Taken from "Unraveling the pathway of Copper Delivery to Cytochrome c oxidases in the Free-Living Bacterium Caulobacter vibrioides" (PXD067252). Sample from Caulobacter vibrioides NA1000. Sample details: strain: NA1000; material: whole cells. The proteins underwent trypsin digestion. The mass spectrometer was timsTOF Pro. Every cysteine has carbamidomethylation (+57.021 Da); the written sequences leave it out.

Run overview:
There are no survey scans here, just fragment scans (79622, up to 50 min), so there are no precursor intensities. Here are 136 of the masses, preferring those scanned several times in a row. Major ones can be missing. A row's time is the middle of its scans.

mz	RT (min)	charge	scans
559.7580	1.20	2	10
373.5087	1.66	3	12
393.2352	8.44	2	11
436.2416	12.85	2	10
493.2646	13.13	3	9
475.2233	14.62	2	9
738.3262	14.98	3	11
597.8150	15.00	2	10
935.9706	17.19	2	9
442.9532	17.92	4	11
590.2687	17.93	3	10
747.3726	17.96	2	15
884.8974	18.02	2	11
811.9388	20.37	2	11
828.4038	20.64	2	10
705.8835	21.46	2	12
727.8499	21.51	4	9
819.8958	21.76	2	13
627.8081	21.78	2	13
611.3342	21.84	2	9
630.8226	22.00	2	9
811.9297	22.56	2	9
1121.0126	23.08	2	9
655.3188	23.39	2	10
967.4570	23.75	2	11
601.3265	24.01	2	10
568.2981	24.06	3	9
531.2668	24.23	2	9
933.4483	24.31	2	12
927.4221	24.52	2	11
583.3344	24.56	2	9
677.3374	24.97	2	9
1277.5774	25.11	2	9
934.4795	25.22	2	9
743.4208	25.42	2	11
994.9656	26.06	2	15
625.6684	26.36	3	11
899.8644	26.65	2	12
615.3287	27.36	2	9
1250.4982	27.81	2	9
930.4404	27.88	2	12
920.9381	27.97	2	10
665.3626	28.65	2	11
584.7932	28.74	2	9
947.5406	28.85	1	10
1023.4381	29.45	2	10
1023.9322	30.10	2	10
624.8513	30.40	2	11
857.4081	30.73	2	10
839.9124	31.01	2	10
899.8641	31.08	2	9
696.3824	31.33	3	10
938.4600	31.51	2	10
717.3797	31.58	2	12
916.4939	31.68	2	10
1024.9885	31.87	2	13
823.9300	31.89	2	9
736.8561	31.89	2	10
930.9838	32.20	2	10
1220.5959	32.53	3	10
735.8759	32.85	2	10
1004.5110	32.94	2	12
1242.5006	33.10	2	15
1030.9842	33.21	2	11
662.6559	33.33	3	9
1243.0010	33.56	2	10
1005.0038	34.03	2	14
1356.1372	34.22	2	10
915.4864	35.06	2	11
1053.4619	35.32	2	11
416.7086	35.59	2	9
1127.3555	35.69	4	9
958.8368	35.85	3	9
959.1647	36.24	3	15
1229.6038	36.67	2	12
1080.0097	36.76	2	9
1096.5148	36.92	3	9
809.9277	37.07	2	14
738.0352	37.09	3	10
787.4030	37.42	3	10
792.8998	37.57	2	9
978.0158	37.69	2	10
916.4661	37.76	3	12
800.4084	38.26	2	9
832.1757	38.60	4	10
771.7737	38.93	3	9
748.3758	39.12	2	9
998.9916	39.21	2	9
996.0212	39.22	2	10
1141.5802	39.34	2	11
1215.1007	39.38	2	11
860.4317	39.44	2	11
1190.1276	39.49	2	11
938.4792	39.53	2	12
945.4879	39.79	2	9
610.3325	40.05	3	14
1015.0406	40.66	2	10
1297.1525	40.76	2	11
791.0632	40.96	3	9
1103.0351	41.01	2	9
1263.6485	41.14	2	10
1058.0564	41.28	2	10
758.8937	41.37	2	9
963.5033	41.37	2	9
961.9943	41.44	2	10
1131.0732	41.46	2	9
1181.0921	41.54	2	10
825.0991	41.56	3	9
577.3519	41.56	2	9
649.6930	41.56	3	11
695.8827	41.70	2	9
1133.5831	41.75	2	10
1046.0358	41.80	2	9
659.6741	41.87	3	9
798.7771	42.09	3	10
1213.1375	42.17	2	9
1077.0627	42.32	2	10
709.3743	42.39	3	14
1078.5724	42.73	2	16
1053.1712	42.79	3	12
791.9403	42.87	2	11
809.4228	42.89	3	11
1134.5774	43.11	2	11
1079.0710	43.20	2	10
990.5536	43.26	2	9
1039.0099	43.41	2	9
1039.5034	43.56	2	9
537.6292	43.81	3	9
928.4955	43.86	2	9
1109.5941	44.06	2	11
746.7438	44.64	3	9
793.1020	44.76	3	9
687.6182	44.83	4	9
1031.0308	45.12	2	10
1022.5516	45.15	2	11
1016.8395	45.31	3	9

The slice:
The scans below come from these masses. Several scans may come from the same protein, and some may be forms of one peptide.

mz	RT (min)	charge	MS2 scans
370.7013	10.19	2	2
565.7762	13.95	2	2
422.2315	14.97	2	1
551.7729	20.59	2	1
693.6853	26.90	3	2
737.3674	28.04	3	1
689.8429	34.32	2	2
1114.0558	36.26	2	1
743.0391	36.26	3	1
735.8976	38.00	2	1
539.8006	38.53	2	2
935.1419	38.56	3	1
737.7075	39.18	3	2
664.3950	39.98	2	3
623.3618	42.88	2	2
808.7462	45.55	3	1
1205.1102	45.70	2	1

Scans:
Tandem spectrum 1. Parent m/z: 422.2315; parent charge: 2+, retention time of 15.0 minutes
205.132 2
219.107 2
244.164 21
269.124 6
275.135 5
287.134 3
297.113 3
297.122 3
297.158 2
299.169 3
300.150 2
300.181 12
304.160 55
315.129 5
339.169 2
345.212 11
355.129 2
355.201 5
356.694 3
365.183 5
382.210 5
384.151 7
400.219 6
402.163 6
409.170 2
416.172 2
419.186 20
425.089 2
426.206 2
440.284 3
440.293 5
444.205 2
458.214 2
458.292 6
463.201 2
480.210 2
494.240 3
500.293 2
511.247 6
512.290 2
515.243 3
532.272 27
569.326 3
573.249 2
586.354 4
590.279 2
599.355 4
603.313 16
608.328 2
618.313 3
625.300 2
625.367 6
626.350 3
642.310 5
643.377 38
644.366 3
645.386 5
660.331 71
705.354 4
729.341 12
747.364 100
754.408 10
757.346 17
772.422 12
Peak assignments:
ion	m/z
y6	643.38
y2	244.16
y7	772.42
y3	345.21
y7-H2O	754.41
y6-H2O	625.37
y4	458.29
y5	586.35
y5-NH3	569.33
y4-H2O	440.28
y6-NH3	626.35
Best match: AEGQLTPK [secure, 99%]
Source protein: 3-amino-5-hydroxybenzoic acid synthase family (CCNA_03726, A0A0H3CCY7)

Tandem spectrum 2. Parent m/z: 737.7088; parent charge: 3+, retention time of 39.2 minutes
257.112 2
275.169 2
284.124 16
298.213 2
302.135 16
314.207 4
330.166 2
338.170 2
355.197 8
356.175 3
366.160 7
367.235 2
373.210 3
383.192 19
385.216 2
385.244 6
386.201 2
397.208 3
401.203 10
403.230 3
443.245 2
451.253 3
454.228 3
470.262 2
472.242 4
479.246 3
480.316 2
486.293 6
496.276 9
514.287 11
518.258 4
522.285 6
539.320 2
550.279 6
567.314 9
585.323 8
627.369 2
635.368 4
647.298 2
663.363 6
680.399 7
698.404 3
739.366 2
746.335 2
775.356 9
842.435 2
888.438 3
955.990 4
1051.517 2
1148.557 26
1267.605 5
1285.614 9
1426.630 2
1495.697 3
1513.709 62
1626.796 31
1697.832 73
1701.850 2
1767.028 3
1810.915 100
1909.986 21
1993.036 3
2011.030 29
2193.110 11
Peak assignments:
ion	m/z
y16	1810.92
y15	1697.83
y13	1513.71
y14	1626.80
y18	2011.03
y10	1148.56
y17	1909.99
b4-H2O	383.19
b3-H2O	284.12
b3	302.14
b5	514.29
b4	401.20
b5-H2O	496.28
y7	775.36
y11	1285.61
b6-H2O	567.31
b6	585.32
b7-H2O	680.40
int PMH	366.16
a5	486.29
int TVLA	385.24
y11-H2O	1267.61
y4	518.26
int TVL	314.21
a4	373.21
y13-H2O	1495.70
y8	888.44
y3	403.23
y18-H2O	1993.04
int LPMH	479.25
b7	698.40
y2	275.17
y5	647.30
int LAL	298.21
y3-NH3	386.20
int ETV	330.17
Best match: AETVLALPMHPYLGAEDQQK [secure, 99%]
Source protein: 3-amino-5-hydroxybenzoic acid synthase family (CCNA_03726, A0A0H3CCY7)

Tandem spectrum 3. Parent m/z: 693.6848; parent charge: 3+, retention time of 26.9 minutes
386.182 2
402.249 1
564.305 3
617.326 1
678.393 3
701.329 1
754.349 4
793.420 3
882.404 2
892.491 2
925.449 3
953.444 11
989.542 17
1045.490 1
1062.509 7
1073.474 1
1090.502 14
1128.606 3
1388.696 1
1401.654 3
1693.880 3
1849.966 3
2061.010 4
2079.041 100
Peak assignments:
ion	m/z
precursor	2079.04
y9	989.54
b10	1090.50
b9	953.44
a10	1062.51
b7	754.35
y6	678.39
y16	1693.88
y7	793.42
y17	1849.97
a9	925.45
b13	1401.65
y8	892.49
b8	882.40
b3	386.18
b10-NH3	1073.47
b13 2+	701.33
y17 3+	617.33
y4	402.25
Best match: NDRPAAEQAHPVDLYVGAR [secure, 99%]
Source protein: Xre-family transcriptional regulator (CCNA_02415, A0A0H3C9Q5)

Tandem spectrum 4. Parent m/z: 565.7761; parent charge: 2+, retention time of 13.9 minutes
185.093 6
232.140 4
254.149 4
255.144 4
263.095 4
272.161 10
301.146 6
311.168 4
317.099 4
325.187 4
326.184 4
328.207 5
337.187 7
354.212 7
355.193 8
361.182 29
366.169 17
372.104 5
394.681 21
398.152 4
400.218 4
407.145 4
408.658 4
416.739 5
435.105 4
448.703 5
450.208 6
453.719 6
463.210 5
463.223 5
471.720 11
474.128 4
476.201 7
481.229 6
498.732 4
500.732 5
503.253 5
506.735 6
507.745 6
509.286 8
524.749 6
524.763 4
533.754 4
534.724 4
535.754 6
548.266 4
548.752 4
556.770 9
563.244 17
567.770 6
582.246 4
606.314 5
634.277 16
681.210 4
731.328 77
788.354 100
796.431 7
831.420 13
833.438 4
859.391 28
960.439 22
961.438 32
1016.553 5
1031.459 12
Peak assignments:
ion	m/z
y8	788.35
y7	731.33
y3	361.18
y9	859.39
y10	960.44
y8 2+	394.68
y7 2+	366.17
y5	563.24
y6	634.28
y11	1031.46
y10-H2O 2+	471.72
b3	272.16
precursor-H2O 2+	556.77
b5	400.22
b3-H2O	254.15
b4-H2O	325.19
Best match: VATAGPASDGER [secure, 99%]
Source protein: Periplasmic multidrug efflux lipoprotein (CCNA_01865, A0A0H3C8Z7)

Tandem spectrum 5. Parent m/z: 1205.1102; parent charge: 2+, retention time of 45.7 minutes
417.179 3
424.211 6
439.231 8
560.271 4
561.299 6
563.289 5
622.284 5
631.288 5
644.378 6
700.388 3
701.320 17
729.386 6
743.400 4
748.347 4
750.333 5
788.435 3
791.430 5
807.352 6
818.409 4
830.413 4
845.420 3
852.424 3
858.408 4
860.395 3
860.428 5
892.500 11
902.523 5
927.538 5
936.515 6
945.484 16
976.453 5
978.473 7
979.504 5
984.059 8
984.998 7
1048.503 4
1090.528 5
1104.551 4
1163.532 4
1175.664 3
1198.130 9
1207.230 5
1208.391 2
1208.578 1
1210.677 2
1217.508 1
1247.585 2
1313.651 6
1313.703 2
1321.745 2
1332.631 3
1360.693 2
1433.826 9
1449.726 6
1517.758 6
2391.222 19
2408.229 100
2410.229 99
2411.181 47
Peak assignments:
ion	m/z
y17 2+	945.48
y7	892.50
y17-H2O 2+	936.52
b15	1517.76
y5	644.38
y6	791.43
y10	1175.66
b12-NH3	1217.51
Best match: MMGLSQTQ[Deamidated]VADALGITFQQIQK [outside chance, 30%] or MMGLSQTQVADALGITFQQIQK with an M+1 precursor [outside chance, 20%] or MMGLSQ[Deamidated]TQVADALGITFQQIQK [outside chance, 10%] or AAQAVNYVGAGTVEFIADASEGLR [outside chance, 10%] or something unlisted [outside chance, 30%]
Source protein: Xre-family transcriptional regulator (CCNA_02415, A0A0H3C9Q5), if the peptide is right

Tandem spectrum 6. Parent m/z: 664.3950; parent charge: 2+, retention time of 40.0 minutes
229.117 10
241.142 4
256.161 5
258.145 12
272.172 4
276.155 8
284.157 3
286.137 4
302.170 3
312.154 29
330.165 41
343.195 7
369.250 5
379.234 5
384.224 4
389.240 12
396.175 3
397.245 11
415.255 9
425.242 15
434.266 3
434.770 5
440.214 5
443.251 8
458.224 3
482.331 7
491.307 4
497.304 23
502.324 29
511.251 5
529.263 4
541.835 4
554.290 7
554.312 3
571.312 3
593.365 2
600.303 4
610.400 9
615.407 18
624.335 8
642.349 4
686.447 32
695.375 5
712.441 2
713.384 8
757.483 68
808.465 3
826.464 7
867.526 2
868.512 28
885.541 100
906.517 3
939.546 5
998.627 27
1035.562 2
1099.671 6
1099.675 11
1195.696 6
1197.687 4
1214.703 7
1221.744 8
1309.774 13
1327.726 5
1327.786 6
Peak assignments:
ion	m/z
y8	885.54
y7	757.48
b3	330.17
y6	686.45
y4	502.32
b3-H2O	312.15
y8-NH3	868.51
y9	998.63
y5	615.41
b4-H2O	425.24
y2-H2O	258.15
y3	389.24
b2	229.12
a4	415.26
y2	276.16
b6-H2O	624.34
b4	443.25
b7	713.38
b5-NH3	554.29
b8	826.46
y11	1214.70
int TIQ	343.20
y10	1099.67
precursor	1327.79
int AAIL	369.25
b9	939.55
b7-H2O	695.38
y9-NH3 2+	491.31
int IQAA	384.22
b6	642.35
y11-NH3	1197.69
a3	302.17
int DTIQ	458.22
b5	571.31
y8-H2O 2+	434.27
b8-H2O	808.47
y8-H2O	867.53
Best match: LDTIQAAILIEK [secure, 99%]
Source protein: 3-amino-5-hydroxybenzoic acid synthase family (CCNA_03726, A0A0H3CCY7)

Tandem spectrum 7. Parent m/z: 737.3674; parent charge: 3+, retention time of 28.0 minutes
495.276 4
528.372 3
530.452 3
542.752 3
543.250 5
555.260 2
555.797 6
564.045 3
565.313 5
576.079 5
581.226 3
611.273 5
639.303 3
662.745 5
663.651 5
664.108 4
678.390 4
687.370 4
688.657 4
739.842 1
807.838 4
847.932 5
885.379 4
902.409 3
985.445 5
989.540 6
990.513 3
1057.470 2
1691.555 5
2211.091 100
Compared with scan 3, this peptide measures about 131.05 Da heavier. Recurring here: that scan's y6 and y9. Moved by the same mass: that scan's b7 to 885.38 (b8 here).
Peak assignments:
ion	m/z
y9	989.54
y5	565.31
b11 2+	611.27
b10 2+ isotope	543.25
b8	885.38
y9 2+	495.28
y6	678.39
b10 2+	542.75
Best match: MNDRPAAEQAHPVDLYVGAR [probable, 90%]
Source protein: Xre-family transcriptional regulator (CCNA_02415, A0A0H3C9Q5)

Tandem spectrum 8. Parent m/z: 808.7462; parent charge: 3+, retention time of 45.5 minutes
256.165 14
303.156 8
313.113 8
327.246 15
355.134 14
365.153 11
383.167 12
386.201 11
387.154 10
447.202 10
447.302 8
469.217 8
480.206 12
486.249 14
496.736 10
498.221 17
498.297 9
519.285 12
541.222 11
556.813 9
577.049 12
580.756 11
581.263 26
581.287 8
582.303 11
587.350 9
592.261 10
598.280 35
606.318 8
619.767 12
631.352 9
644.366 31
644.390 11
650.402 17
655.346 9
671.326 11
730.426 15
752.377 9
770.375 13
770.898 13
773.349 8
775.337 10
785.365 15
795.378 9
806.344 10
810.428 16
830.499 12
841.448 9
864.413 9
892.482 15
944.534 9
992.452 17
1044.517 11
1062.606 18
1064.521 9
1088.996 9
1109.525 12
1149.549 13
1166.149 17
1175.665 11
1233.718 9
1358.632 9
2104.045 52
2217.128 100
Peak assignments:
ion	m/z
y5	644.37
y9	1062.61
b9	992.45
y7	892.48
y10	1175.67
y4-H2O	498.30
Best match: MM[Oxidation]GLSQTQVADALGITFQQIQK [outside chance, 35%] or M[Oxidation]MGLSQTQVADALGITFQQIQK [outside chance, 20%] or something unlisted [uncertain, 45%]
Too few site-determining ions to place the modification firmly.
Source protein: Xre-family transcriptional regulator (CCNA_02415, A0A0H3C9Q5), if the peptide is right

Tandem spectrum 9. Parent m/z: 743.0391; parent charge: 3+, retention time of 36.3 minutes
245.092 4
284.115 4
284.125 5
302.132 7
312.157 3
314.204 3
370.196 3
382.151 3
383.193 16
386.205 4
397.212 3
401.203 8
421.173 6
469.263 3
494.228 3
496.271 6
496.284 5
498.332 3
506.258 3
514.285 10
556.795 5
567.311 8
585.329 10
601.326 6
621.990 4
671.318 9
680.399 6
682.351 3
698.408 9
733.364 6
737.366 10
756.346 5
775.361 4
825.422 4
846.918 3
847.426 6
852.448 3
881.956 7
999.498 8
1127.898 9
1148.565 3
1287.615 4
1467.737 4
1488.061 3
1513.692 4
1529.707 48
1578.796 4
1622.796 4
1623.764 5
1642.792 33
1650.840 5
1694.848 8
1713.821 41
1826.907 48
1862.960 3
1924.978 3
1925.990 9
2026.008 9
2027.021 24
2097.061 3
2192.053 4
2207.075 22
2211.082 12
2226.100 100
Against scan 2, the neutral mass is about 15.99 Da heavier. The peaks in common include scan 2's b3, b4, b5, b6, b7, y7 and y10. Moved by the same mass: scan 2's y13 to 1529.71, y14 to 1642.79, y15 to 1713.82, y16 to 1826.91, y17 to 1925.99.
Peak assignments:
ion	m/z
y16	1826.91
y13	1529.71
y15	1713.82
y14	1642.79
y18	2027.02
b4-H2O	383.19
b5	514.29
precursor-NH3 3+	737.37
b6	585.33
y17	1925.99
b7	698.41
b6-H2O	567.31
b4	401.20
b3	302.13
b7-H2O	680.40
b5-H2O	496.27
y13-H2O 2+	756.35
b3-H2O	284.13
y14-CH4SO	1578.80
y3-NH3	386.21
y7	775.36
y10	1148.57
Best match: AETVLALPM[Oxidation]HPYLGAEDQQK [probable, 90%]
Source protein: 3-amino-5-hydroxybenzoic acid synthase family (CCNA_03726, A0A0H3CCY7)

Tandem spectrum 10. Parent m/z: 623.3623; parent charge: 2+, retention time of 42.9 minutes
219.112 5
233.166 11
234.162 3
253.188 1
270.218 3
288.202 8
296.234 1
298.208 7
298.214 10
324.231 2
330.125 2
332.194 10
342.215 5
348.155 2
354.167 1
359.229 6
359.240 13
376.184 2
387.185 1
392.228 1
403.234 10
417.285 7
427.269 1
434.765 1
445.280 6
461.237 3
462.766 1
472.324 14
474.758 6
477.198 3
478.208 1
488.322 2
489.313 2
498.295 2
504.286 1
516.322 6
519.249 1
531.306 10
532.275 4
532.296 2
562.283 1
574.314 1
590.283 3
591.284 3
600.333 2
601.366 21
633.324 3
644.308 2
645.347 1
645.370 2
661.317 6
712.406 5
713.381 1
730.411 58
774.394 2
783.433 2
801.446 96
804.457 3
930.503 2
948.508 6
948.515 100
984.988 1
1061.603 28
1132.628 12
Peak assignments:
ion	m/z
y8	948.52
y7	801.45
y6	730.41
y9	1061.60
y5	601.37
y4	472.32
y3	359.24
y10	1132.63
b3	298.21
int AIF	332.19
y9 2+	531.31
int AIFA	403.23
y2	288.20
a4	417.29
b5	516.32
b4	445.28
y8 2+	474.76
y3-NH3	342.22
y6-H2O	712.41
int FA	219.11
int IFAE	461.24
int FAEE	477.20
a3	270.22
y8-H2O	930.50
int FAE	348.16
a5	488.32
b6	645.37
y7-H2O	783.43
b7	774.39
y6-NH3	713.38
y7-H2O 2+	392.23
b4-H2O	427.27
Best match: LAIFAEEIALR [secure, 99%]
Source protein: 3-amino-5-hydroxybenzoic acid synthase family (CCNA_03726, A0A0H3CCY7)

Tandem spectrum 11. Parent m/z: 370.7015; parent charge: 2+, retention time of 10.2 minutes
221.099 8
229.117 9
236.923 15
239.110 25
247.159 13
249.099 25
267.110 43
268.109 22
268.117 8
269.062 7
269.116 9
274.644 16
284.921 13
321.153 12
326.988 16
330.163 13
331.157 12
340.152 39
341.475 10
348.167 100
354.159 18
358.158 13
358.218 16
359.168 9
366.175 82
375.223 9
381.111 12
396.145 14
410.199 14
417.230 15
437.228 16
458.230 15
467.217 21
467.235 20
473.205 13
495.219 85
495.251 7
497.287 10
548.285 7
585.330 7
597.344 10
Peak assignments: no ion series assigned
Best match: unknown

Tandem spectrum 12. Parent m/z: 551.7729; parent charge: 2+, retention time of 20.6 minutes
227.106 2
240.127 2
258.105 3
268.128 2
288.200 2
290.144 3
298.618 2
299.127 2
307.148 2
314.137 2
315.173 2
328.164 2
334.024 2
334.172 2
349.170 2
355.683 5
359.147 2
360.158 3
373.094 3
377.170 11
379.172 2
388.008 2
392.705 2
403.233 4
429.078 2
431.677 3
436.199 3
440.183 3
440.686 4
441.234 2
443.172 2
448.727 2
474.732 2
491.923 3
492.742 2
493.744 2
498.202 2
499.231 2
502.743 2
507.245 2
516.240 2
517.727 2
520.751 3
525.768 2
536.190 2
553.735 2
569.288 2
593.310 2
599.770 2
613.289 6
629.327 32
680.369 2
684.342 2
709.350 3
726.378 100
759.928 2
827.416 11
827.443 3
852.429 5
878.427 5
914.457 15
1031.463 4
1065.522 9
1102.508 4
Peak assignments:
ion	m/z
y6	726.38
y5	629.33
y8	914.46
y7	827.42
b4	377.17
y3	403.23
y6-NH3	709.35
b3-H2O	258.11
a4	349.17
y2	288.20
y8-H2O 2+	448.73
y9-NH3 2+	492.74
Best match: TSSTPPEDRI [secure, 99%]
Source protein: DUF599 domain-containing protein (CCNA_01070, A0A0H3C5G8)

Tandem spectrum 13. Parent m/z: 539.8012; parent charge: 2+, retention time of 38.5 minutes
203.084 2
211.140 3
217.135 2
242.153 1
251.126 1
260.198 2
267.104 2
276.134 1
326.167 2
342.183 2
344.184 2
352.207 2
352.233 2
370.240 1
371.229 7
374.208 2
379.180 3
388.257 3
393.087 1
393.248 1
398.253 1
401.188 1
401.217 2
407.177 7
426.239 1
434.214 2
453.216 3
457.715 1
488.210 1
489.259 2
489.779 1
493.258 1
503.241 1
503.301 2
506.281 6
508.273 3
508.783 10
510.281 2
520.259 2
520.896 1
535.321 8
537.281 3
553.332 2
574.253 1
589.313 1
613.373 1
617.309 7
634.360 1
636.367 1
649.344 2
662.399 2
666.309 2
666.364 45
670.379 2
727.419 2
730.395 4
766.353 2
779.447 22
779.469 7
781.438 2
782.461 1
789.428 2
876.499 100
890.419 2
Peak assignments:
ion	m/z
y7	876.50
y5	666.36
y6	779.45
y4	535.32
int PLMFQ	617.31
int MFQ	407.18
y3-NH3	371.23
int PLMFQI	730.40
y3	388.26
y2	260.20
int PLM	342.18
int LMFQ	520.26
y5-NH3	649.34
int FQ	276.13
Best match: TTPLMFQIK [secure, 99%]
Source protein: DUF599 domain-containing protein (CCNA_01070, A0A0H3C5G8)

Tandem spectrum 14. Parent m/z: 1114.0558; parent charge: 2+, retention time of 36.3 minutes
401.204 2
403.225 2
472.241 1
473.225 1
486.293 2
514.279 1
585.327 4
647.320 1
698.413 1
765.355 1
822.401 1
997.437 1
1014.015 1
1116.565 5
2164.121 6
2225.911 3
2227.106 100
Same neutral mass as scan 9, at another charge and at about the same time. Shared peaks include that scan's b4, b5, b6 and b7.
Peak assignments:
ion	m/z
precursor	2227.11
b6	585.33
b4	401.20
y3	403.23
a5	486.29
b7	698.41
y13 2+	765.36
y18 2+	1014.02
b5	514.28
Best match: AETVLALPM[Oxidation]HPYLGAEDQQK [probable, 90%]
Source protein: 3-amino-5-hydroxybenzoic acid synthase family (CCNA_03726, A0A0H3CCY7)

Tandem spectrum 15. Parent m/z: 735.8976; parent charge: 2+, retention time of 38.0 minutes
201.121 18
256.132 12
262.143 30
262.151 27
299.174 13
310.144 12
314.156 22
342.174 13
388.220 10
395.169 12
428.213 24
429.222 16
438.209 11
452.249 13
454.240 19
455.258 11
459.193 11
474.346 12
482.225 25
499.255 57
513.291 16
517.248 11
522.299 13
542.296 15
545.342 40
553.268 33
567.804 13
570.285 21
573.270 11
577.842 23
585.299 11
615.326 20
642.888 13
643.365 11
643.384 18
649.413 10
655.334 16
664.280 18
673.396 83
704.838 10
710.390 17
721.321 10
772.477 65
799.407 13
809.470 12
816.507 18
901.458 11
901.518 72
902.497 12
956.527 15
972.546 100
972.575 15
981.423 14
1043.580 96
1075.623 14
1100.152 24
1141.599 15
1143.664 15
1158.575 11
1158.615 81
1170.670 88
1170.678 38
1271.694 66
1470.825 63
Peak assignments:
ion	m/z
y9	972.55
y10	1043.58
y6	673.40
y11	1158.62
y8	901.52
y12	1271.69
y7	772.48
b5	499.26
y5	545.34
b6-NH3	553.27
y2	262.15
b5-NH3	482.23
b4	428.21
b6	570.29
y10-H2O 2+	513.29
a6	542.30
y11-NH3	1141.60
y10 2+	522.30
int VQA	299.17
Best match: AQLDAAEVQALVSR [secure, 99%]
Source protein: Periplasmic multidrug efflux lipoprotein (CCNA_01865, A0A0H3C8Z7)

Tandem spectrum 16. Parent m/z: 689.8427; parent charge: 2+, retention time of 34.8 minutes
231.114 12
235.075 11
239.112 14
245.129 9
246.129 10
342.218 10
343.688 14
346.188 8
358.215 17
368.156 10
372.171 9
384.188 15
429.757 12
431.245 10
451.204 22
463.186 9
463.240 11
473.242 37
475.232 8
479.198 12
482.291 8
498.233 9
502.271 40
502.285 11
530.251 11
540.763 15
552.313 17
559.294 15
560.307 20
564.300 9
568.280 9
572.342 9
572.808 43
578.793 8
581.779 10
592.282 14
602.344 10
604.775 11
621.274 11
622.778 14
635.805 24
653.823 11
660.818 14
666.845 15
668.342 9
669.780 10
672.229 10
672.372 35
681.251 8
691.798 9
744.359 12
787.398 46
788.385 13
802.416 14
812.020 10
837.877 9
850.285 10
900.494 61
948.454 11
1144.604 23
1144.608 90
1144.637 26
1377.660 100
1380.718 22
Peak assignments:
ion	m/z
y10	1144.61
y8	900.49
y7	787.40
y10 2+	572.81
y4	502.27
int PFID	473.24
y6	672.37
int PFI	358.22
y5	559.29
b5	592.28
b4	479.20
b2	235.08
b9	948.45
y10-NH3 2+	564.30
Best match: SM[Oxidation]PFIDLGAQQR [secure, 99%]
Source protein: 3-amino-5-hydroxybenzoic acid synthase family (CCNA_03726, A0A0H3CCY7)

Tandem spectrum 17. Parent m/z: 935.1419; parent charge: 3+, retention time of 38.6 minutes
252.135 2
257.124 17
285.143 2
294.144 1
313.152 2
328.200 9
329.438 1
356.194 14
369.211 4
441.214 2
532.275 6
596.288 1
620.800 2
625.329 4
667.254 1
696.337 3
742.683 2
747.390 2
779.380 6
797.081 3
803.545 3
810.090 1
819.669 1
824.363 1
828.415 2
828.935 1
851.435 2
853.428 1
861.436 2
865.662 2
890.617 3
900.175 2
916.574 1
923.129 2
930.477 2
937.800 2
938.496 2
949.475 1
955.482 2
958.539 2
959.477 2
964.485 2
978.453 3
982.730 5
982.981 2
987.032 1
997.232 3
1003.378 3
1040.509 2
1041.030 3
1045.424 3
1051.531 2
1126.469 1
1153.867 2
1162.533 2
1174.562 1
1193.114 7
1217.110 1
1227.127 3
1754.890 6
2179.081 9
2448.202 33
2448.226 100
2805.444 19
Peak assignments:
ion	m/z
y21	2448.23
b3	257.12
b4	356.19
y18	2179.08
a4	328.20
y13 2+	779.38
int PTAVY	532.28
int VPTA	369.21
b7	625.33
y7-NH3	861.44
y13-CH4SO 2+	747.39
y17 2+	1040.51
int PVPM[Oxidation]	441.21
y14 2+	828.94
y8	949.48
Best match: AQGVPTAVYYPVPM[Oxidation]HVQAPYAQFPR [probable, 90%]
Source protein: 3-amino-5-hydroxybenzoic acid synthase family (CCNA_03726, A0A0H3CCY7)

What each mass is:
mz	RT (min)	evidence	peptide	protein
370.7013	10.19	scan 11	not assigned	-
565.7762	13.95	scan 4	VATAGPASDGER	Periplasmic multidrug efflux lipoprotein (A0A0H3C8Z7)
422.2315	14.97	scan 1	AEGQLTPK	3-amino-5-hydroxybenzoic acid synthase family (A0A0H3CCY7)
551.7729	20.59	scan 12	TSSTPPEDRI	DUF599 domain-containing protein (A0A0H3C5G8)
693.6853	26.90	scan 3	NDRPAAEQAHPVDLYVGAR	Xre-family transcriptional regulator (A0A0H3C9Q5)
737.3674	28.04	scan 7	MNDRPAAEQAHPVDLYVGAR	Xre-family transcriptional regulator (A0A0H3C9Q5)
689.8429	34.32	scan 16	SM[Oxidation]PFIDLGAQQR	3-amino-5-hydroxybenzoic acid synthase family (A0A0H3CCY7)
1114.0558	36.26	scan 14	AETVLALPM[Oxidation]HPYLGAEDQQK	3-amino-5-hydroxybenzoic acid synthase family (A0A0H3CCY7)
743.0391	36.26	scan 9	AETVLALPM[Oxidation]HPYLGAEDQQK	3-amino-5-hydroxybenzoic acid synthase family (A0A0H3CCY7)
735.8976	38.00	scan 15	AQLDAAEVQALVSR	Periplasmic multidrug efflux lipoprotein (A0A0H3C8Z7)
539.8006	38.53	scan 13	TTPLMFQIK	DUF599 domain-containing protein (A0A0H3C5G8)
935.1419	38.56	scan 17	AQGVPTAVYYPVPM[Oxidation]HVQAPYAQFPR	3-amino-5-hydroxybenzoic acid synthase family (A0A0H3CCY7)
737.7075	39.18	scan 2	AETVLALPMHPYLGAEDQQK	3-amino-5-hydroxybenzoic acid synthase family (A0A0H3CCY7)
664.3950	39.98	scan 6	LDTIQAAILIEK	3-amino-5-hydroxybenzoic acid synthase family (A0A0H3CCY7)
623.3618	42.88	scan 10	LAIFAEEIALR	3-amino-5-hydroxybenzoic acid synthase family (A0A0H3CCY7)
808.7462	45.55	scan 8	MM[Oxidation]GLSQTQVADALGITFQQIQK (only a guess)	Xre-family transcriptional regulator (A0A0H3C9Q5), if the peptide is right
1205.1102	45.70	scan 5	MMGLSQTQ[Deamidated]VADALGITFQQIQK (only a guess)	Xre-family transcriptional regulator (A0A0H3C9Q5), if the peptide is right

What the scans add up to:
- Scans 1, 2, 6, 9, 10, 14, 16 and 17: 6 peptides of 3-amino-5-hydroxybenzoic acid synthase family (CCNA_03726, A0A0H3CCY7). These scans cover residues 2-13, 126-133, 251-273, 321-345 and 357-376 of its 386 residues.
- Scans 3 and 7: 2 peptides of Xre-family transcriptional regulator (CCNA_02415, A0A0H3C9Q5). These scans cover residues 1-20 of its 135 residues. Scans 5 and 8 may belong here too.
- Scans 4 and 15: 2 peptides of Periplasmic multidrug efflux lipoprotein (CCNA_01865, A0A0H3C8Z7). These scans cover residues 39-50 and 151-164 of its 362 residues.
- Scans 12 and 13: 2 peptides of DUF599 domain-containing protein (CCNA_01070, A0A0H3C5G8). These scans cover residues 105-113 and 240-249 of its 249 residues.